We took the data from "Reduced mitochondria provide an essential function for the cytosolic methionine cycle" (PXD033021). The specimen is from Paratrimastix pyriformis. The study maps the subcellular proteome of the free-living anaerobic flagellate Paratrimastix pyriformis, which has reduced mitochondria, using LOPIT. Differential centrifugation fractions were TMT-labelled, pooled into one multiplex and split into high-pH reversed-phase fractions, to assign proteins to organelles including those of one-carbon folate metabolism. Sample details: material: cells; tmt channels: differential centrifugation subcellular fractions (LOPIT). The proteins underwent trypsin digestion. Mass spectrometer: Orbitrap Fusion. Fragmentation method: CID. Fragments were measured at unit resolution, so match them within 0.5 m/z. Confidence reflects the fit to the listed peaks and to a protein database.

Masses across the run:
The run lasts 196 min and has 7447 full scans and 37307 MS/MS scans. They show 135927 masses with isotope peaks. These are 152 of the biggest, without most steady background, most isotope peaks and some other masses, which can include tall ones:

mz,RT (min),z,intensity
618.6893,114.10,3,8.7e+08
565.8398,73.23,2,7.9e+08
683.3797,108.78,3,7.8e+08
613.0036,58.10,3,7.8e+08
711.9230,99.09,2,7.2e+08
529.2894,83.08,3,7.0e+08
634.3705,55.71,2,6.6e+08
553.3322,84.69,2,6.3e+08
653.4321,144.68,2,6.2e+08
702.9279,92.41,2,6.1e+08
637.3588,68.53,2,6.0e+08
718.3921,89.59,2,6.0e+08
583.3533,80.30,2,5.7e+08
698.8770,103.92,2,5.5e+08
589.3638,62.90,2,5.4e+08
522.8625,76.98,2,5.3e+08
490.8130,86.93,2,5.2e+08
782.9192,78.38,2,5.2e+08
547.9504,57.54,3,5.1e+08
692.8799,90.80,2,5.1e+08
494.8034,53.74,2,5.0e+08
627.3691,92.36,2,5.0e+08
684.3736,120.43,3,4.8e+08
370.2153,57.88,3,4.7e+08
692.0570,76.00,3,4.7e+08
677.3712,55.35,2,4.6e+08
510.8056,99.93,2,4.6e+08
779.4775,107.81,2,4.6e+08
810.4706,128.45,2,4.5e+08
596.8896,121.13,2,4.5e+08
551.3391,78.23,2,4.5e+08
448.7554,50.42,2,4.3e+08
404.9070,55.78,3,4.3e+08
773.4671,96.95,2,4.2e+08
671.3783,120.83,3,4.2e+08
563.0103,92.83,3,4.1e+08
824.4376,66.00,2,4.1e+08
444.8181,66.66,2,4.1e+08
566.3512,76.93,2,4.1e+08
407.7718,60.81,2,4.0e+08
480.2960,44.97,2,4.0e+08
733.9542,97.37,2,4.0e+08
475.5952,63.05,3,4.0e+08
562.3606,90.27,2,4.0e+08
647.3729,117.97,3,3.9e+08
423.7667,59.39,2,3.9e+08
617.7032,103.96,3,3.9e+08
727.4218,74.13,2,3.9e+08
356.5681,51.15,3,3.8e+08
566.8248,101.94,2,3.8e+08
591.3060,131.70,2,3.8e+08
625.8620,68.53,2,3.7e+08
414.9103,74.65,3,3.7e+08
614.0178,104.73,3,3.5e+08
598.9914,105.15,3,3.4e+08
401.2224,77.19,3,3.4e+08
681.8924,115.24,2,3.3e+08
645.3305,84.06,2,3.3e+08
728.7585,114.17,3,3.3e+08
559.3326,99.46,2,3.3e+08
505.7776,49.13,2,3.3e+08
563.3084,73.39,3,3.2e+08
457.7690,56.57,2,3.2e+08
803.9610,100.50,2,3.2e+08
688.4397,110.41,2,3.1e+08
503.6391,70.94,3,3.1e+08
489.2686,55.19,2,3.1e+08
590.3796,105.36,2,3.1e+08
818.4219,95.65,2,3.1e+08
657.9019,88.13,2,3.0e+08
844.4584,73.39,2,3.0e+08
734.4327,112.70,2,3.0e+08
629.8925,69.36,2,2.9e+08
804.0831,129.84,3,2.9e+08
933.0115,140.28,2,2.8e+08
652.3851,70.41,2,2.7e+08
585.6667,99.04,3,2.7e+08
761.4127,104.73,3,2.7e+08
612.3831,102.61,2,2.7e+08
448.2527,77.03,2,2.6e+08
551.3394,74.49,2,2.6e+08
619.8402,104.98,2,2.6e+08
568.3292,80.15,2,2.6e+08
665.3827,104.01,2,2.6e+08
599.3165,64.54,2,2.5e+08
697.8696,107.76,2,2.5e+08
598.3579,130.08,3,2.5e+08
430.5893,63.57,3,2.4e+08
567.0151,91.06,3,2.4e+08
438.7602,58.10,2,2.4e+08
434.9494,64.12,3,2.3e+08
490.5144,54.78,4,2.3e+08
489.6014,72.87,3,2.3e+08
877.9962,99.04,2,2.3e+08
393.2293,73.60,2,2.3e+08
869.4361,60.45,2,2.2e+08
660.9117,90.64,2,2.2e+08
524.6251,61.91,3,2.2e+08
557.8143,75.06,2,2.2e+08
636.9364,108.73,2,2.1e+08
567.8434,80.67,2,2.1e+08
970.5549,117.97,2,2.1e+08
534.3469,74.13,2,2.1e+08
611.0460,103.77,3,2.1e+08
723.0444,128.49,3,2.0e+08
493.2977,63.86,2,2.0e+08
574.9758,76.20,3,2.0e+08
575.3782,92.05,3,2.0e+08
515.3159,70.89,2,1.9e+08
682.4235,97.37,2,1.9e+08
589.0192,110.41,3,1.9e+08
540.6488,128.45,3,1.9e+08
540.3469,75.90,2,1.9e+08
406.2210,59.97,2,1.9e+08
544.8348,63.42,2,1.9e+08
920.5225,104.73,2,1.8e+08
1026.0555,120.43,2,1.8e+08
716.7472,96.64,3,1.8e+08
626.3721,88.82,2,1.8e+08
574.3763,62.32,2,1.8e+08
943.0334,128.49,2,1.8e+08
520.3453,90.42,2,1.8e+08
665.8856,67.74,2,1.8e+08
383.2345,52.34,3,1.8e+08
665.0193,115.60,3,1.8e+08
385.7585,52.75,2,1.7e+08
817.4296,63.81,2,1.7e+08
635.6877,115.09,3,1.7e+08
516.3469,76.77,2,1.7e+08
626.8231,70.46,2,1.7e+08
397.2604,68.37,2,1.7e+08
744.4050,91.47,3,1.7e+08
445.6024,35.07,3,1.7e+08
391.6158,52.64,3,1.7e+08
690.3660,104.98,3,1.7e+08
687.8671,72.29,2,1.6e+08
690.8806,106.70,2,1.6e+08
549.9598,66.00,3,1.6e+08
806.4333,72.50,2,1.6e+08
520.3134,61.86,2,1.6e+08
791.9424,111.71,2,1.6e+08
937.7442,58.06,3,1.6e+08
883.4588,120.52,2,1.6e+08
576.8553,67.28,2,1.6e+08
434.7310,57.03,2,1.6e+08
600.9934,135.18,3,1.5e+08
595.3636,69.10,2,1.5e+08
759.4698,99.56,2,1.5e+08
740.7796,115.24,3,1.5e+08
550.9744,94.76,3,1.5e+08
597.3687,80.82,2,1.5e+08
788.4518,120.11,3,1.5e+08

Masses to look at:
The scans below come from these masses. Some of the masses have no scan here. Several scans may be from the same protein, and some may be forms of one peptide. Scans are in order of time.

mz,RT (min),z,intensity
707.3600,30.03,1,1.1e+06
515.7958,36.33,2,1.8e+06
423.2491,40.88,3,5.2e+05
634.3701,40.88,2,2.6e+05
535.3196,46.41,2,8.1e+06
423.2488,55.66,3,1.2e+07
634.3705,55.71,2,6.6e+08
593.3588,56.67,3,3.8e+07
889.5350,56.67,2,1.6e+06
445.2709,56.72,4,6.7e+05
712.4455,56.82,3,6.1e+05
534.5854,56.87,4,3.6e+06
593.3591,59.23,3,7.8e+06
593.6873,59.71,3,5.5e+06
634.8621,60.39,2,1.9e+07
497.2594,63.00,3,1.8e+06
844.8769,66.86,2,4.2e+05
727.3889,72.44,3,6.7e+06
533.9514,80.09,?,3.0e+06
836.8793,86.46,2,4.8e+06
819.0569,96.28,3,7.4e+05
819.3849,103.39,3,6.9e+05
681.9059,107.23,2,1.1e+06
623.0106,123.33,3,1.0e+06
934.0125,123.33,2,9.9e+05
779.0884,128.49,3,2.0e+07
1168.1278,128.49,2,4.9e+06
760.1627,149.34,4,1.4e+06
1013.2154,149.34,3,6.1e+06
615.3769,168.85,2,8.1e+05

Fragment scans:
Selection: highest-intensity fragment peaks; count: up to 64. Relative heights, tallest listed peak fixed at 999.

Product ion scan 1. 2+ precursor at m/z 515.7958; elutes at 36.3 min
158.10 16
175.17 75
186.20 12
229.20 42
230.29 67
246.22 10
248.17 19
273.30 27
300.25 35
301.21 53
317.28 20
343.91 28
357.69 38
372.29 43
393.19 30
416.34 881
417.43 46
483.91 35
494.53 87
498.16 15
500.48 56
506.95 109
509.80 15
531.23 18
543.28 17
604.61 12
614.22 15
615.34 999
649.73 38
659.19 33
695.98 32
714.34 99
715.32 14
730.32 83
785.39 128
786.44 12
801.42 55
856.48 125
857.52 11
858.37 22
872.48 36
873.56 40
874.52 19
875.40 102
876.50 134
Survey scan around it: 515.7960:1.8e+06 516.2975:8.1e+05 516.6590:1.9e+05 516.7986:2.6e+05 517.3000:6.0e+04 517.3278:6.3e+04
Top candidate: (tmt)-AAQDVAAR
Confidence: firm
Next best: n/a
Source protein: Small subunit ribosomal protein S14e (PAPYR_1246, A0ABQ9YMN4)
Fragment annotation:
- 175.17: y1
- 416.34: y4
- 659.19: y6
- 730.32: y7
- 301.21: b1
- 372.29: b2
- 500.48: b3
- 615.34: b4
- 714.34: b5
- 785.39: b6
- 856.48: b7
- 229.20: y2-17
- 300.25: y3-17
- 273.30: a1
- 506.95: prec-18^2
- 417.43: y4+i
- 715.32: b5+i
- 786.44: b6+i
- 857.52: b7+i

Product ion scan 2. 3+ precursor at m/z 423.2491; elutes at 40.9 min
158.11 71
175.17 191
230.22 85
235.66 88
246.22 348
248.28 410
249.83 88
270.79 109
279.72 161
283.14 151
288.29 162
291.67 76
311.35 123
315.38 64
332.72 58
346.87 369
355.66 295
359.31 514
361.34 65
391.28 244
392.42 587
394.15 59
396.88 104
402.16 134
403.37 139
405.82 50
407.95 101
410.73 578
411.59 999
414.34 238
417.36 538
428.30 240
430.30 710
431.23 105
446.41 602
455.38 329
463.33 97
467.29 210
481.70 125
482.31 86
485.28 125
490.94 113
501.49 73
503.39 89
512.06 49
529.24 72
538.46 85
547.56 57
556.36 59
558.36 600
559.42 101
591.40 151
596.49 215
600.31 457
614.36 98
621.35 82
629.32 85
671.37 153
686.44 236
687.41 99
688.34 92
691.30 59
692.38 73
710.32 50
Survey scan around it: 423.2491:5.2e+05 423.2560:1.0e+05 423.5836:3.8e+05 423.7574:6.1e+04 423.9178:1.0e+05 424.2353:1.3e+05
Top candidate: (tmt)-TPGPGAQAALR
Confidence: firm
Next best: n/a
Source protein: Small subunit ribosomal protein S14e (PAPYR_1246, A0ABQ9YMN4)
Fragment annotation:
- 175.17: y1
- 288.29: y2
- 359.31: y3
- 430.30: y4
- 558.36: y5
- 279.72: y5^2
- 629.32: y6
- 315.38: y6^2
- 686.44: y7
- 392.42: y8^2
- 428.30: b2
- 485.28: b3
- 710.32: b6
- 355.66: b6^2
- 455.38: b8^2
- 490.94: b9^2
- 547.56: b10^2
- 158.11: y1-17
- 467.29: b3-18
- 621.35: b5-18
- 311.35: b5-18^2
- 692.38: b6-18
- 346.87: b6-18^2
- 410.73: b7-18^2
- 446.41: b8-18^2
- 538.46: b10-18^2
- 417.36: prec-18^3
- 431.23: y4+i
- 559.42: y5+i
- 687.41: y7+i

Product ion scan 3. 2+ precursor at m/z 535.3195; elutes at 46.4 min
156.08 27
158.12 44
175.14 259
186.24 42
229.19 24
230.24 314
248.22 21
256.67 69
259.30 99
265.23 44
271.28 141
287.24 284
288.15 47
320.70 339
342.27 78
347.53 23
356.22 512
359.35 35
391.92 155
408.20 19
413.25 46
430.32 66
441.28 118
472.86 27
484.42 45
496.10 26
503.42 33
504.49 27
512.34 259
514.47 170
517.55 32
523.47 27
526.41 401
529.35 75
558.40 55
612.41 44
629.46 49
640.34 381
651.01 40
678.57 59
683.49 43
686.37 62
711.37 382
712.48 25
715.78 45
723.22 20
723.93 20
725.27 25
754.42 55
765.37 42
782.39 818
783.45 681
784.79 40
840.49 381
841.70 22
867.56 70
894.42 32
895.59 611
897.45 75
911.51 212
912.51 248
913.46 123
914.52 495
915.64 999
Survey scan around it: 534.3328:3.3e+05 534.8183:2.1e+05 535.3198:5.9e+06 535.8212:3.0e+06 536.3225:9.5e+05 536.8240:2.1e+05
Relative to scan 2, the neutral mass is about 198.10 Da lighter. The peaks in common include scan 2's y1, y3, y4, y5, y6 and y7. Moved by the same mass: that scan's b3 to 287.24 (b1 here), b6 to 512.34 (b4 here).
Top candidate: (tmt)-GPGAQAALR
Confidence: firm
Next best: n/a
Source protein: Small subunit ribosomal protein S14e (PAPYR_1246, A0ABQ9YMN4)
Fragment annotation:
- 175.14: y1
- 359.35: y3
- 430.32: y4
- 558.40: y5
- 629.46: y6
- 686.37: y7
- 783.45: y8
- 287.24: b1
- 441.28: b3
- 512.34: b4
- 640.34: b5
- 711.37: b6
- 782.39: b7
- 895.59: b8
- 158.12: y1-17
- 342.27: y3-17
- 259.30: a1
- 356.22: a2
- 754.42: a7
- 867.56: a8
- 271.28: y2-17 or y5-17^2
- 526.41: prec-18^2
- 712.48: b6+i

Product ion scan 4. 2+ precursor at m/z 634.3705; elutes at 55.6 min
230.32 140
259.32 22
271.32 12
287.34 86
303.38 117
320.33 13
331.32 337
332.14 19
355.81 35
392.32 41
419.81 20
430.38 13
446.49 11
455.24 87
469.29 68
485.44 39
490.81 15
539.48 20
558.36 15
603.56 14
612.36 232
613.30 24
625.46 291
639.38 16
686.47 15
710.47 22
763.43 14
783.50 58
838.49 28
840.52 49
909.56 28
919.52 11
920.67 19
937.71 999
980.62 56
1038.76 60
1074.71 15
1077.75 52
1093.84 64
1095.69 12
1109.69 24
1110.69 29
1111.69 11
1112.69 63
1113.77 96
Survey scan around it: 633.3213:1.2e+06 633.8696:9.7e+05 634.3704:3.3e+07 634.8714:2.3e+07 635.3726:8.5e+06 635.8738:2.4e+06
Same neutral mass as scan 2, at another charge, but 15 min later. Shared peaks include scan 2's b3, b6, y4 and y8^2.
Top candidate: (tmt)-TPGPGAQAALR
Confidence: firm
Next best: n/a
Source protein: Small subunit ribosomal protein S14e (PAPYR_1246, A0ABQ9YMN4)
Fragment annotation:
- 430.38: y4
- 783.50: y8
- 392.32: y8^2
- 840.52: y9
- 937.71: y10
- 469.29: y10^2
- 331.32: b1
- 485.44: b3
- 710.47: b6
- 838.49: b7
- 909.56: b8
- 980.62: b9
- 1093.84: b10
- 612.36: y6-17
- 303.38: a1
- 625.46: prec-18^2
- 613.30: y6-17+i

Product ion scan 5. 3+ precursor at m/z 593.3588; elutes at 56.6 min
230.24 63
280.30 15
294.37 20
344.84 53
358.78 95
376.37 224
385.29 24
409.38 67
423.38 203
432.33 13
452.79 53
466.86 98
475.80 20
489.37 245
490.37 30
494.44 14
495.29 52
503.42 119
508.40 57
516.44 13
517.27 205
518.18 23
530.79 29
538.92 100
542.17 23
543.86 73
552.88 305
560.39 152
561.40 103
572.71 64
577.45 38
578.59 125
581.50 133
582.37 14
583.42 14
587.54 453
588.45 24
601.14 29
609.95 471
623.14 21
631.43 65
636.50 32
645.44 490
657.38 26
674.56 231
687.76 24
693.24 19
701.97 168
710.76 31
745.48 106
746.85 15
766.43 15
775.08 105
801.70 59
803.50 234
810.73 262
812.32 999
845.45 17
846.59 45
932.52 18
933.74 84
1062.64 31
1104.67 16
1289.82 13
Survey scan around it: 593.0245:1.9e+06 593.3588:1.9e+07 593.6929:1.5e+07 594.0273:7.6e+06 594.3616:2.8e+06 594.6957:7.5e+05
Top candidate: (tmt)-K(tmt)EESTANALK(tmt)
Confidence: firm
Next best: n/a
Source protein: Small subunit ribosomal protein S14e (PAPYR_1246, A0ABQ9YMN4)
Fragment annotation:
- 376.37: y1
- 489.37: y2
- 560.39: y3
- 674.56: y4
- 745.48: y5
- 846.59: y6
- 933.74: y7
- 1062.64: y8
- 358.78: b2^2
- 423.38: b3^2
- 466.86: b4^2
- 517.27: b5^2
- 1104.67: b6
- 552.88: b6^2
- 609.95: b7^2
- 1289.82: b8
- 645.44: b8^2
- 701.97: b9^2
- 508.40: b5-18^2
- 543.86: b6-18^2
- 601.14: b7-18^2
- 636.50: b8-18^2
- 490.37: y2+i

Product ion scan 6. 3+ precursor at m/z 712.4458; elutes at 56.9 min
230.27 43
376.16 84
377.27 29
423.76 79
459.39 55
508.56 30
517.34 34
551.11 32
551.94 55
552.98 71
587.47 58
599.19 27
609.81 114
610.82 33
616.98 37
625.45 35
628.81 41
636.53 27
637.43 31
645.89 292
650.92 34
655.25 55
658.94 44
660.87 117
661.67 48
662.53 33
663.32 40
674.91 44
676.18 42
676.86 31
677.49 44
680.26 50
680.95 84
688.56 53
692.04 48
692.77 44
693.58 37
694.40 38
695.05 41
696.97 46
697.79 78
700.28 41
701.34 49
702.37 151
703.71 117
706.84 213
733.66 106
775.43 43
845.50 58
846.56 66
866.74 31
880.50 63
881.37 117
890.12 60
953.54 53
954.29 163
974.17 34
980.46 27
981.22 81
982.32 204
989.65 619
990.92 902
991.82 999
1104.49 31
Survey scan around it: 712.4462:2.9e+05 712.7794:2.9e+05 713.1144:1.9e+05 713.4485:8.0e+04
Compared with scan 5, the neutral mass is about 357.26 Da heavier. Recurring here: that scan's b6^2, b7^2, b9^2 and y1. Moved by the same mass: scan 5's y2 to 846.56 (y3 here).
Top candidate: (tmt)-K(tmt)EESTANALK(tmt)K(tmt)
Confidence: firm
Next best: n/a
Source protein: Small subunit ribosomal protein S14e (PAPYR_1246, A0ABQ9YMN4)
Fragment annotation:
- 376.16: y1
- 733.66: y2
- 846.56: y3
- 551.94: y6^2
- 587.47: b1
- 845.50: b3
- 552.98: b6^2
- 609.81: b7^2
- 702.37: b9^2
- 880.50: b10^2
- 688.56: a2
- 377.27: y1+i

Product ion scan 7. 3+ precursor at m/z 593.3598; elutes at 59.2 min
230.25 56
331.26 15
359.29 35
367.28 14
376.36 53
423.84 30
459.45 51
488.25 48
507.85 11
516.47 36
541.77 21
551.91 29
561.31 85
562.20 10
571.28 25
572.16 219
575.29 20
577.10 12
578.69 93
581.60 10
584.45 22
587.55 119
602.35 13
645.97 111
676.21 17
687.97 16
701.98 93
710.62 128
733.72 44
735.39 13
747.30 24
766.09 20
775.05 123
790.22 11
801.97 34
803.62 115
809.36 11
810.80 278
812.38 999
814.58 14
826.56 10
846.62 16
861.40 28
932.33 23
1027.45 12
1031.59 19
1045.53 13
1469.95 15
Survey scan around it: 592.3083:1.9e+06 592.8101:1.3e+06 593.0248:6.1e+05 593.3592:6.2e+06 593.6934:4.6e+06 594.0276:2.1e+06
Compared with scan 6, this peptide measures about 357.26 Da lighter. Shared peaks include scan 6's y1, y2 and y6^2. Moved by the same mass, divided by the ion's charge: that scan's b3 to 488.25 (b2 here), b10^2 to 701.98 (b9^2 here).
Top candidate: (tmt)-EESTANALK(tmt)K(tmt)
Confidence: firm
Next best: n/a
Source protein: Small subunit ribosomal protein S14e (PAPYR_1246, A0ABQ9YMN4)
Fragment annotation:
- 376.36: y1
- 733.72: y2
- 423.84: y3^2
- 459.45: y4^2
- 516.47: y5^2
- 551.91: y6^2
- 645.97: y8^2
- 710.62: y9^2
- 488.25: b2
- 575.29: b3
- 747.30: b5
- 861.40: b6
- 932.33: b7
- 1045.53: b8
- 701.98: b9^2
- 587.55: prec-18^3

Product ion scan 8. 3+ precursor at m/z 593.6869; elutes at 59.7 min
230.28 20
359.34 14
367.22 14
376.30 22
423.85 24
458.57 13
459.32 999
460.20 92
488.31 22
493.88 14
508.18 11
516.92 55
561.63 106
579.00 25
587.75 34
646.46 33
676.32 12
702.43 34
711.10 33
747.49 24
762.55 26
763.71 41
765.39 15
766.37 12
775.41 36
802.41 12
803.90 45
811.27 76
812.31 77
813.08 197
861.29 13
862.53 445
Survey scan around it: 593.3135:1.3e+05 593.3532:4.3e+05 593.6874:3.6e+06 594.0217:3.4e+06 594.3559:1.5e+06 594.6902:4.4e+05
Against scan 7, this peptide measures about 0.98 Da heavier. Recurring here: scan 7's b2, b5, y1, y3^2, y4^2, y5^2, y8^2 and y9^2.
Top candidate: (tmt)-EESTAN(deam)ALK(tmt)K(tmt)
Confidence: firm
Next best: n/a
Source protein: Small subunit ribosomal protein S14e (PAPYR_1246, A0ABQ9YMN4)
Fragment annotation:
- 376.30: y1
- 423.85: y3^2
- 459.32: y4^2
- 516.92: y5^2
- 646.46: y8^2
- 711.10: y9^2
- 488.31: b2
- 747.49: b5
- 862.53: b6

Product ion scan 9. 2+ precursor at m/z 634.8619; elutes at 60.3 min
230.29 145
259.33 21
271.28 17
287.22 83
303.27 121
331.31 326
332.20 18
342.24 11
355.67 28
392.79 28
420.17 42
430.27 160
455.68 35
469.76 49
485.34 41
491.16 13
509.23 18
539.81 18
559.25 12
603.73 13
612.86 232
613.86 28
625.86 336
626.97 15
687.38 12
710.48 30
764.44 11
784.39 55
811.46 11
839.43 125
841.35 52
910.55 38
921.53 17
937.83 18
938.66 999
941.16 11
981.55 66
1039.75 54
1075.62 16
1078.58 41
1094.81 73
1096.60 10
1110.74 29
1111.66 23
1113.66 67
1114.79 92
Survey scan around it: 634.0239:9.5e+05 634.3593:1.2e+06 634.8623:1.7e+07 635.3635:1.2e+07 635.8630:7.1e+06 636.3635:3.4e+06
Relative to scan 4, the neutral mass is about 0.98 Da heavier. Shared peaks include that scan's b1, b3, b6, y4, y8^2 and y10^2.
Top candidate: (tmt)-TPGPGAQ(deam)AALR
Confidence: firm
Next best: n/a
Source protein: Small subunit ribosomal protein S14e (PAPYR_1246, A0ABQ9YMN4)
Fragment annotation:
- 430.27: y4
- 784.39: y8
- 392.79: y8^2
- 841.35: y9
- 938.66: y10
- 469.76: y10^2
- 331.31: b1
- 485.34: b3
- 710.48: b6
- 839.43: b7
- 910.55: b8
- 981.55: b9
- 1094.81: b10
- 303.27: a1
- 625.86: prec-18^2

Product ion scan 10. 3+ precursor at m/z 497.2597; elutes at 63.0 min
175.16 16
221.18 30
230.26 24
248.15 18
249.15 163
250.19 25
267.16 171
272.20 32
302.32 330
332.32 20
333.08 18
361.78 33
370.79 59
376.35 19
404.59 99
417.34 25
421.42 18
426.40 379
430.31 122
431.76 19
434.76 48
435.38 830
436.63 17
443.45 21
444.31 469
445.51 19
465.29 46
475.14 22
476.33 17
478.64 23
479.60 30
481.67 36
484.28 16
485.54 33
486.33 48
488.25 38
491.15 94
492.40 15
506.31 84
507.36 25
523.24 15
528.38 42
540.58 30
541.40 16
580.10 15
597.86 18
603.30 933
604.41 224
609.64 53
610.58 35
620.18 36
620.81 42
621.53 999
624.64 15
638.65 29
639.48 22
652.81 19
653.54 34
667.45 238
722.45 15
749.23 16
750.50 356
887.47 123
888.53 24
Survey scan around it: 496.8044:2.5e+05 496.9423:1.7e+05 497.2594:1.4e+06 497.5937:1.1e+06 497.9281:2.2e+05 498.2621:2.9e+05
Top candidate: (tmt)-YLDEHPAYPR
Confidence: firm
Next best: n/a
Source protein: Very-long-chain enoyl-CoA reductase (PAPYR_5589, A0ABQ8UJM7)
Fragment annotation:
- 272.20: y2
- 603.30: y5
- 302.32: y5^2
- 370.79: y6^2
- 621.53: b3
- 750.50: b4
- 887.47: b5
- 444.31: b5^2
- 528.38: b7^2
- 417.34: y3-18
- 426.40: y7-18^2
- 435.38: y3 or y7^2
- 506.31: y4 or b2
- 604.41: y5+i
- 888.53: b5+i

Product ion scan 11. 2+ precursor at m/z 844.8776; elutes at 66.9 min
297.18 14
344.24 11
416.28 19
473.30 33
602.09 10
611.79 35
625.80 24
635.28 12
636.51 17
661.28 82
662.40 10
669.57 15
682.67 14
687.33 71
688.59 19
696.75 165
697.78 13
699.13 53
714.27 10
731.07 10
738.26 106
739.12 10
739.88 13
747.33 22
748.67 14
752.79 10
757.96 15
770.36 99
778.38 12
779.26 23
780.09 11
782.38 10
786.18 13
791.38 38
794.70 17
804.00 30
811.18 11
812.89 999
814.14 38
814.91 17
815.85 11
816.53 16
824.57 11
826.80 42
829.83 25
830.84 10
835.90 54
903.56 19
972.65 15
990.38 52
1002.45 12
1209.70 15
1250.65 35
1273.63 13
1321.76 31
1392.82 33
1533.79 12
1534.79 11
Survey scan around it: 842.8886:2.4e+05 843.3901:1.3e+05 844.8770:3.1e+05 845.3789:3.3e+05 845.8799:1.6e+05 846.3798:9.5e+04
Top candidate: (tmt)-ADRDESSPYAAM(ox)M
Confidence: good
Next best: n/a
Source protein: Small subunit ribosomal protein S14e (PAPYR_1246, A0ABQ9YMN4)
Fragment annotation:
- 699.13: y6
- 687.33: b4
- 990.38: b7
- 1250.65: b9
- 625.80: b9^2
- 1321.76: b10
- 661.28: b10^2
- 1392.82: b11
- 696.75: b11^2
- 770.36: b12^2
- 835.90: prec-18^2

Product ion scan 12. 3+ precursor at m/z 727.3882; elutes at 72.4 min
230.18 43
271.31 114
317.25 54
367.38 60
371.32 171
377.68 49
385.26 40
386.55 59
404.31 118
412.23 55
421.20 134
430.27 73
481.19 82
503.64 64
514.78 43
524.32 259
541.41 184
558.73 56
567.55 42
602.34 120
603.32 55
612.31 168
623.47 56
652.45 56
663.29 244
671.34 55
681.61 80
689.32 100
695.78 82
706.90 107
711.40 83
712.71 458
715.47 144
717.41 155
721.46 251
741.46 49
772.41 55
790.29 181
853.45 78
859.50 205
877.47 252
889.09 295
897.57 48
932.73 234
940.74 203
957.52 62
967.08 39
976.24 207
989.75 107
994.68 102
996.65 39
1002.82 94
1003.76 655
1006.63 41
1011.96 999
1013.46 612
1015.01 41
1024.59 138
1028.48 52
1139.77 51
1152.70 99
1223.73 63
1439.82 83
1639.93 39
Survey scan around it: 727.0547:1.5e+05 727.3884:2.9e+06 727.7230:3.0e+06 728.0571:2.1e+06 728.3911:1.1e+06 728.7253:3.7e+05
Top candidate: (tmt)-SSPTSTSFQASETVPLRR
Confidence: firm
Next best: n/a
Source protein: GPR1/FUN34/yaaH family protein (PAPYR_6476, A0ABQ8UF80)
Fragment annotation:
- 541.41: y4
- 271.31: y4^2
- 741.46: y6
- 371.32: y6^2
- 957.52: y8
- 1028.48: y9
- 514.78: y9^2
- 652.45: y11^2
- 695.78: y12^2
- 889.09: y16^2
- 932.73: y17^2
- 317.25: b1
- 404.31: b2
- 602.34: b4
- 689.32: b5
- 877.47: b7
- 1024.59: b8
- 1152.70: b9
- 1223.73: b10
- 612.31: b10^2
- 1439.82: b12
- 1639.93: b14
- 1003.76: b17^2
- 524.32: y4-17
- 623.47: y5-17
- 853.45: y7-17
- 671.34: b5-18
- 772.41: b6-18
- 859.50: b7-18
- 1006.63: b8-18
- 711.40: b12-18^2
- 994.68: b17-18^2
- 996.65: a8
- 721.46: prec-18^3

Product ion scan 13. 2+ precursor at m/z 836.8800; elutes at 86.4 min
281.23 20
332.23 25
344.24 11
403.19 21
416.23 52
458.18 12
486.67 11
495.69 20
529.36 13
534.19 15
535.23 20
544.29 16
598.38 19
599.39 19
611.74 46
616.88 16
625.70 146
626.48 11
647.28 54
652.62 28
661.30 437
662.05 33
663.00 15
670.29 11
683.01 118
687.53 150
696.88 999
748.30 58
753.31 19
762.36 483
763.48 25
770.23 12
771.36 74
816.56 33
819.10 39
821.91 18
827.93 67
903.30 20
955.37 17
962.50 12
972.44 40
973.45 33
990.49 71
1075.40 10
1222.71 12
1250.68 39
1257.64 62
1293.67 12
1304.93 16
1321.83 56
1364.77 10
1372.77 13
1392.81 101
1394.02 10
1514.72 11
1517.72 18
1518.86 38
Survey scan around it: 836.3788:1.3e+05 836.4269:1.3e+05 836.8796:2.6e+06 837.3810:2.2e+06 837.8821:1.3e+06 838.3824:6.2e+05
Compared with scan 11, the neutral mass is about 16.00 Da lighter. Shared peaks include scan 11's b4, b7, b9, b9^2, b10, b10^2, b11 and b11^2. Shifted by that mass, divided by the ion's charge: scan 11's b12^2 to 762.36, y6 to 683.01.
Top candidate: (tmt)-ADRDESSPYAAMM
Confidence: firm
Next best: n/a
Source protein: Small subunit ribosomal protein S14e (PAPYR_1246, A0ABQ9YMN4)
Fragment annotation:
- 683.01: y6
- 1257.64: y11
- 416.23: b2
- 687.53: b4
- 816.56: b5
- 903.30: b6
- 990.49: b7
- 1250.68: b9
- 625.70: b9^2
- 1321.83: b10
- 661.30: b10^2
- 1392.81: b11
- 696.88: b11^2
- 762.36: b12^2
- 972.44: b7-18
- 827.93: prec-18^2

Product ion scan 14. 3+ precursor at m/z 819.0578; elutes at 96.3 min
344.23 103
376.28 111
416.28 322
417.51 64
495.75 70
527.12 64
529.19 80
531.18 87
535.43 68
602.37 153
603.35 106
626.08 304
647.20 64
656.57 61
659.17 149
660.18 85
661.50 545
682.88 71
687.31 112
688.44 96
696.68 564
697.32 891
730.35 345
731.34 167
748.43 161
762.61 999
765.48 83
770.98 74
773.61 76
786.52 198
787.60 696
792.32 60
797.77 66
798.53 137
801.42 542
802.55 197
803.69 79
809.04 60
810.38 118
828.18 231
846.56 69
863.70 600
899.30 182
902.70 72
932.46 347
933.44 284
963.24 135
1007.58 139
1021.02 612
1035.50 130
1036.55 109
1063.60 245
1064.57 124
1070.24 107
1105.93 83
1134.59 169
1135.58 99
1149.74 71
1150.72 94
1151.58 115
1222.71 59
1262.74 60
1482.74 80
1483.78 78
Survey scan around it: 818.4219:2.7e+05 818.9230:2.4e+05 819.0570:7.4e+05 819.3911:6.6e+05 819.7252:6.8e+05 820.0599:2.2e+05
Against scan 13, this peptide measures about 782.41 Da heavier. The peaks in common include scan 13's b4, b9^2, b10^2, b11^2 and b12^2.
Top candidate: (tmt)-ADRDESSPYAAMMAAQDVAAR
Confidence: firm
Next best: n/a
Source protein: Small subunit ribosomal protein S14e (PAPYR_1246, A0ABQ9YMN4)
Fragment annotation:
- 531.18: y5
- 730.35: y7
- 801.42: y8
- 932.46: y9
- 1063.60: y10
- 1134.59: y11
- 687.31: b4
- 344.23: b4^2
- 495.75: b7^2
- 626.08: b9^2
- 661.50: b10^2
- 697.32: b11^2
- 762.61: b12^2
- 828.18: b13^2
- 863.70: b14^2
- 899.30: b15^2
- 963.24: b16^2
- 1070.24: b18^2
- 1105.93: b19^2
- 416.28: y4 or b2
- 731.34: y7+i
- 802.55: y8+i
- 1064.57: y10+i
- 1135.58: y11+i

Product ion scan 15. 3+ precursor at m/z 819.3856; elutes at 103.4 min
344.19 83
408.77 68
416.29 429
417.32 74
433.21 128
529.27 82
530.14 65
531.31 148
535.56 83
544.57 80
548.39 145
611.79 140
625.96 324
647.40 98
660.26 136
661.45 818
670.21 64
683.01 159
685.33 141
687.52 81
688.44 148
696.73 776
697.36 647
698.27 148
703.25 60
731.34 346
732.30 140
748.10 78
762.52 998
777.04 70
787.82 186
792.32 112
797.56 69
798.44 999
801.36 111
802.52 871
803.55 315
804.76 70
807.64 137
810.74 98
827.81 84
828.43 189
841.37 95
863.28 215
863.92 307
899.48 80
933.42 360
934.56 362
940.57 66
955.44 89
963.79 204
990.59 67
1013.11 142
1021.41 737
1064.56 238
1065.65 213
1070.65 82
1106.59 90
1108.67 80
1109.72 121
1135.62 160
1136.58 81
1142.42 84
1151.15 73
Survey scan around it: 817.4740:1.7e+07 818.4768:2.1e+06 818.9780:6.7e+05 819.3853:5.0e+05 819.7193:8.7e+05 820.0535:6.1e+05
Against scan 14, the neutral mass is about 0.98 Da heavier. Recurring here: scan 14's b4^2, b9^2, b10^2, b12^2, b13^2, b14^2, b18^2 and y5.
Top candidate: (tmt)-ADRDESSPYAAMMAAQ(deam)DVAAR
Confidence: firm
Next best: n/a
Source protein: Small subunit ribosomal protein S14e (PAPYR_1246, A0ABQ9YMN4)
Fragment annotation:
- 531.31: y5
- 660.26: y6
- 731.34: y7
- 802.52: y8
- 933.42: y9
- 1064.56: y10
- 1135.62: y11
- 685.33: y13^2
- 687.52: b4
- 344.19: b4^2
- 408.77: b5^2
- 990.59: b7
- 625.96: b9^2
- 661.45: b10^2
- 696.73: b11^2
- 762.52: b12^2
- 827.81: b13^2
- 863.28: b14^2
- 963.79: b16^2
- 1070.65: b18^2
- 798.44: b5-18
- 416.29: y4 or b2
- 1021.41: y19^2 or b17^2
- 732.30: y7+i
- 803.55: y8+i
- 1136.58: y11+i

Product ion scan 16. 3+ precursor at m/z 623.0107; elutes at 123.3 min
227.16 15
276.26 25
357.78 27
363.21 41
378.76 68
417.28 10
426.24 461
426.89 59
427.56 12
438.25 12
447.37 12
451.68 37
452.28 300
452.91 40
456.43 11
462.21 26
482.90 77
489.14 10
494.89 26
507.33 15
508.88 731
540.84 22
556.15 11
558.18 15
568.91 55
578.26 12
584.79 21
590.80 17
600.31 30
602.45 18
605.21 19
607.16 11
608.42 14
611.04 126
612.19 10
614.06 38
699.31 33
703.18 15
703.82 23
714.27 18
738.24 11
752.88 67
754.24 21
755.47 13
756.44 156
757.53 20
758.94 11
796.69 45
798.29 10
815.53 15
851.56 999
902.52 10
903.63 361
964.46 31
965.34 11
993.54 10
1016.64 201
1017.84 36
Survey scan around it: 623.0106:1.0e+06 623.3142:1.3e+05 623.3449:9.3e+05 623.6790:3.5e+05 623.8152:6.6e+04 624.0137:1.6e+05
Top candidate: (tmt)-AAVEVGFIPEYVSTR
Confidence: firm
Next best: n/a
Source protein: GPR1/FUN34/yaaH family protein (PAPYR_6476, A0ABQ8UF80)
Fragment annotation:
- 276.26: y2
- 363.21: y3
- 462.21: y4
- 754.24: y6
- 851.56: y7
- 426.24: y7^2
- 964.46: y8
- 482.90: y8^2
- 584.79: y10^2
- 600.31: b4
- 756.44: b6
- 903.63: b7
- 452.28: b7^2
- 1016.64: b8
- 508.88: b8^2
- 752.88: b12^2
- 796.69: b13^2
- 757.53: b6+i
- 965.34: y8+i
- 1017.84: b8+i

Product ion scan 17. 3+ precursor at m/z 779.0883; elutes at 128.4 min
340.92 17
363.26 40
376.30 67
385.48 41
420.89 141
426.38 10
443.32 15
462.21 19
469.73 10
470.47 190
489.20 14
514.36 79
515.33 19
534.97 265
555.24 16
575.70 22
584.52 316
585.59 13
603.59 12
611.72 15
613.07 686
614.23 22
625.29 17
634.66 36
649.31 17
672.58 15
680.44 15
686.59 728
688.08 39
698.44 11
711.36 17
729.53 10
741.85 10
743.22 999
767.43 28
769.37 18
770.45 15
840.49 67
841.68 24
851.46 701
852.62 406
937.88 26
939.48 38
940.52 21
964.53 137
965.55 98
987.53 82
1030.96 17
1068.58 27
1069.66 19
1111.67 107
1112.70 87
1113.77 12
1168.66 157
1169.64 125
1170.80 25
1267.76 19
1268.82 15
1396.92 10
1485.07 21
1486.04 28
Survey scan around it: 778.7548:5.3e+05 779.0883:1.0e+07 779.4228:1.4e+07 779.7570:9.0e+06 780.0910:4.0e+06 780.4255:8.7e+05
Relative to scan 16, this peptide measures about 468.23 Da heavier. The peaks in common include scan 16's y3, y7 and y8. Moved by the same mass, divided by the ion's charge: that scan's b4 to 1068.58 (b10 here), b7^2 to 686.59 (b13^2 here), b8^2 to 743.22 (b14^2 here).
Top candidate: (tmt)-AAAAPSAAVEVGFIPEYVSTR
Confidence: firm
Next best: n/a
Source protein: GPR1/FUN34/yaaH family protein (PAPYR_6476, A0ABQ8UF80)
Fragment annotation:
- 363.26: y3
- 851.46: y7
- 964.53: y8
- 1111.67: y9
- 1168.66: y10
- 634.66: y11^2
- 443.32: b3
- 514.36: b4
- 698.44: b6
- 840.49: b8
- 420.89: b8^2
- 939.48: b9
- 470.47: b9^2
- 1068.58: b10
- 534.97: b10^2
- 584.52: b11^2
- 613.07: b12^2
- 686.59: b13^2
- 743.22: b14^2
- 987.53: b18^2
- 515.33: b4+i
- 841.68: b8+i
- 852.62: y7+i
- 940.52: b9+i
- 965.55: y8+i
- 1069.66: b10+i
- 1112.70: y9+i
- 1169.64: y10+i

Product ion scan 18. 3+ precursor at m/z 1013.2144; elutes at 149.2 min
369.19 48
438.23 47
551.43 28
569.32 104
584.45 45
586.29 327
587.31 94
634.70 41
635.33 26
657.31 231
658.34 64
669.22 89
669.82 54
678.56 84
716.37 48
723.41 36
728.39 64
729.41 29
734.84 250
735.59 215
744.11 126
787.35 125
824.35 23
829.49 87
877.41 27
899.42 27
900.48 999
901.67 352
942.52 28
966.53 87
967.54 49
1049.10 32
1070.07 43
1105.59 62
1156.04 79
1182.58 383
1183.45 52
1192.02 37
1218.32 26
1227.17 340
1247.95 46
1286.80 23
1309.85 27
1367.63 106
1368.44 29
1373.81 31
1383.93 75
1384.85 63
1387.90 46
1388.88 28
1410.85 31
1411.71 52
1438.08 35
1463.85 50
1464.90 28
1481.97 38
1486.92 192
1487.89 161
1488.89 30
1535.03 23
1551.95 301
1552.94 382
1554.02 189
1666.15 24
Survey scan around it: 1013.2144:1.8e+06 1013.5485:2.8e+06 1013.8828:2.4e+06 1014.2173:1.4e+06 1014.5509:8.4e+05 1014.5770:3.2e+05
Top candidate: (tmt)-NEATAAIPTSTSLPAPTTAALTAAPALSAQ
Confidence: good
Next best: n/a
Source protein: GPR1/FUN34/yaaH family protein (PAPYR_6476, A0ABQ8UF80)
Fragment annotation:
- 586.29: y6
- 657.31: y7
- 728.39: y8
- 829.49: y9
- 942.52: y10
- 1383.93: y15
- 1551.95: y17
- 716.37: b5
- 787.35: b6
- 900.48: b7
- 1373.81: b12
- 1486.92: b13
- 744.11: b13^2
- 1367.63: b27^2
- 1410.85: b28^2
- 569.32: y6-17
- 1182.58: b23-18^2
- 587.31: y6+i
- 658.34: y7+i
- 729.41: y8+i
- 901.67: b7+i
- 1384.85: y15+i
- 1487.89: b13+i

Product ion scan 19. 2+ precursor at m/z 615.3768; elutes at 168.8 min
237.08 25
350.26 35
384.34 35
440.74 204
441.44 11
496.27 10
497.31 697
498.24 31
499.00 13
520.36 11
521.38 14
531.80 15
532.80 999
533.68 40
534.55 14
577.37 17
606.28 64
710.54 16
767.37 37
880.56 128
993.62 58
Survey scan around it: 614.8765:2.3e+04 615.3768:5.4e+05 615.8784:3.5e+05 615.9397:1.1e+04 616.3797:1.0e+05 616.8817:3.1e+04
Top candidate: (tmt)-AAAGPLGLIAF
Confidence: good
Next best: n/a
Source protein: GPR1/FUN34/yaaH family protein (PAPYR_6476, A0ABQ8UF80)
Fragment annotation:
- 237.08: y2
- 350.26: y3
- 710.54: b6
- 767.37: b7
- 880.56: b8
- 993.62: b9
- 606.28: prec-18^2

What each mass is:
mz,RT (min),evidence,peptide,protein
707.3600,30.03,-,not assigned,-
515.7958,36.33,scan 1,(tmt)-AAQDVAAR,Small subunit ribosomal protein S14e (A0ABQ9YMN4)
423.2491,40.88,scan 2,(tmt)-TPGPGAQAALR,Small subunit ribosomal protein S14e (A0ABQ9YMN4)
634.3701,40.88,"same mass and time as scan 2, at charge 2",(tmt)-TPGPGAQAALR,Small subunit ribosomal protein S14e (A0ABQ9YMN4)
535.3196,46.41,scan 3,(tmt)-GPGAQAALR,Small subunit ribosomal protein S14e (A0ABQ9YMN4)
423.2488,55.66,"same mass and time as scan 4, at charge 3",(tmt)-TPGPGAQAALR,Small subunit ribosomal protein S14e (A0ABQ9YMN4)
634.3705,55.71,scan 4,(tmt)-TPGPGAQAALR,Small subunit ribosomal protein S14e (A0ABQ9YMN4)
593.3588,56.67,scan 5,(tmt)-K(tmt)EESTANALK(tmt),Small subunit ribosomal protein S14e (A0ABQ9YMN4)
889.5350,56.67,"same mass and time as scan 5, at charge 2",(tmt)-K(tmt)EESTANALK(tmt),Small subunit ribosomal protein S14e (A0ABQ9YMN4)
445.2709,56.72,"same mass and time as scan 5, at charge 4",(tmt)-K(tmt)EESTANALK(tmt),Small subunit ribosomal protein S14e (A0ABQ9YMN4)
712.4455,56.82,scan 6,(tmt)-K(tmt)EESTANALK(tmt)K(tmt),Small subunit ribosomal protein S14e (A0ABQ9YMN4)
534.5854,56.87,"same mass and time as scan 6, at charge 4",(tmt)-K(tmt)EESTANALK(tmt)K(tmt),Small subunit ribosomal protein S14e (A0ABQ9YMN4)
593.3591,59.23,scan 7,(tmt)-EESTANALK(tmt)K(tmt),Small subunit ribosomal protein S14e (A0ABQ9YMN4)
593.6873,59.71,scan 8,(tmt)-EESTAN(deam)ALK(tmt)K(tmt),Small subunit ribosomal protein S14e (A0ABQ9YMN4)
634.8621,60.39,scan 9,(tmt)-TPGPGAQ(deam)AALR,Small subunit ribosomal protein S14e (A0ABQ9YMN4)
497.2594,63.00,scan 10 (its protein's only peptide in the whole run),(tmt)-YLDEHPAYPR,Very-long-chain enoyl-CoA reductase (A0ABQ8UJM7) (rests on one peptide)
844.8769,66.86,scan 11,(tmt)-ADRDESSPYAAM(ox)M,Small subunit ribosomal protein S14e (A0ABQ9YMN4)
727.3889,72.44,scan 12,(tmt)-SSPTSTSFQASETVPLRR,GPR1/FUN34/yaaH family protein (A0ABQ8UF80)
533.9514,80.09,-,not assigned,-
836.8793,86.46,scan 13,(tmt)-ADRDESSPYAAMM,Small subunit ribosomal protein S14e (A0ABQ9YMN4)
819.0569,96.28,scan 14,(tmt)-ADRDESSPYAAMMAAQDVAAR,Small subunit ribosomal protein S14e (A0ABQ9YMN4)
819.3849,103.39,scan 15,(tmt)-ADRDESSPYAAMMAAQ(deam)DVAAR,Small subunit ribosomal protein S14e (A0ABQ9YMN4)
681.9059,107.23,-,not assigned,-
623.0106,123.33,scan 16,(tmt)-AAVEVGFIPEYVSTR,GPR1/FUN34/yaaH family protein (A0ABQ8UF80)
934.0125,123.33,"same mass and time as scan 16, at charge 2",(tmt)-AAVEVGFIPEYVSTR,GPR1/FUN34/yaaH family protein (A0ABQ8UF80)
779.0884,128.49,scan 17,(tmt)-AAAAPSAAVEVGFIPEYVSTR,GPR1/FUN34/yaaH family protein (A0ABQ8UF80)
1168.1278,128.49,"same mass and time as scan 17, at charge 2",(tmt)-AAAAPSAAVEVGFIPEYVSTR,GPR1/FUN34/yaaH family protein (A0ABQ8UF80)
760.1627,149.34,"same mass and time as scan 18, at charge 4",(tmt)-NEATAAIPTSTSLPAPTTAALTAAPALSAQ,GPR1/FUN34/yaaH family protein (A0ABQ8UF80)
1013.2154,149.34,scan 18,(tmt)-NEATAAIPTSTSLPAPTTAALTAAPALSAQ,GPR1/FUN34/yaaH family protein (A0ABQ8UF80)
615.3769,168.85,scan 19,(tmt)-AAAGPLGLIAF,GPR1/FUN34/yaaH family protein (A0ABQ8UF80)

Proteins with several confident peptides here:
- Scans 1, 2, 3, 4, 5, 6, 7, 8, 9, 11, 13, 14 and 15: 8 peptides of Small subunit ribosomal protein S14e (PAPYR_1246, A0ABQ9YMN4). These scans cover residues 18-28, 73-93 and 116-126 of its 160 residues.
- Scans 12, 16, 17, 18 and 19: 5 peptides of GPR1/FUN34/yaaH family protein (PAPYR_6476, A0ABQ8UF80). These scans cover residues 11-21 and 206-274 of its 274 residues.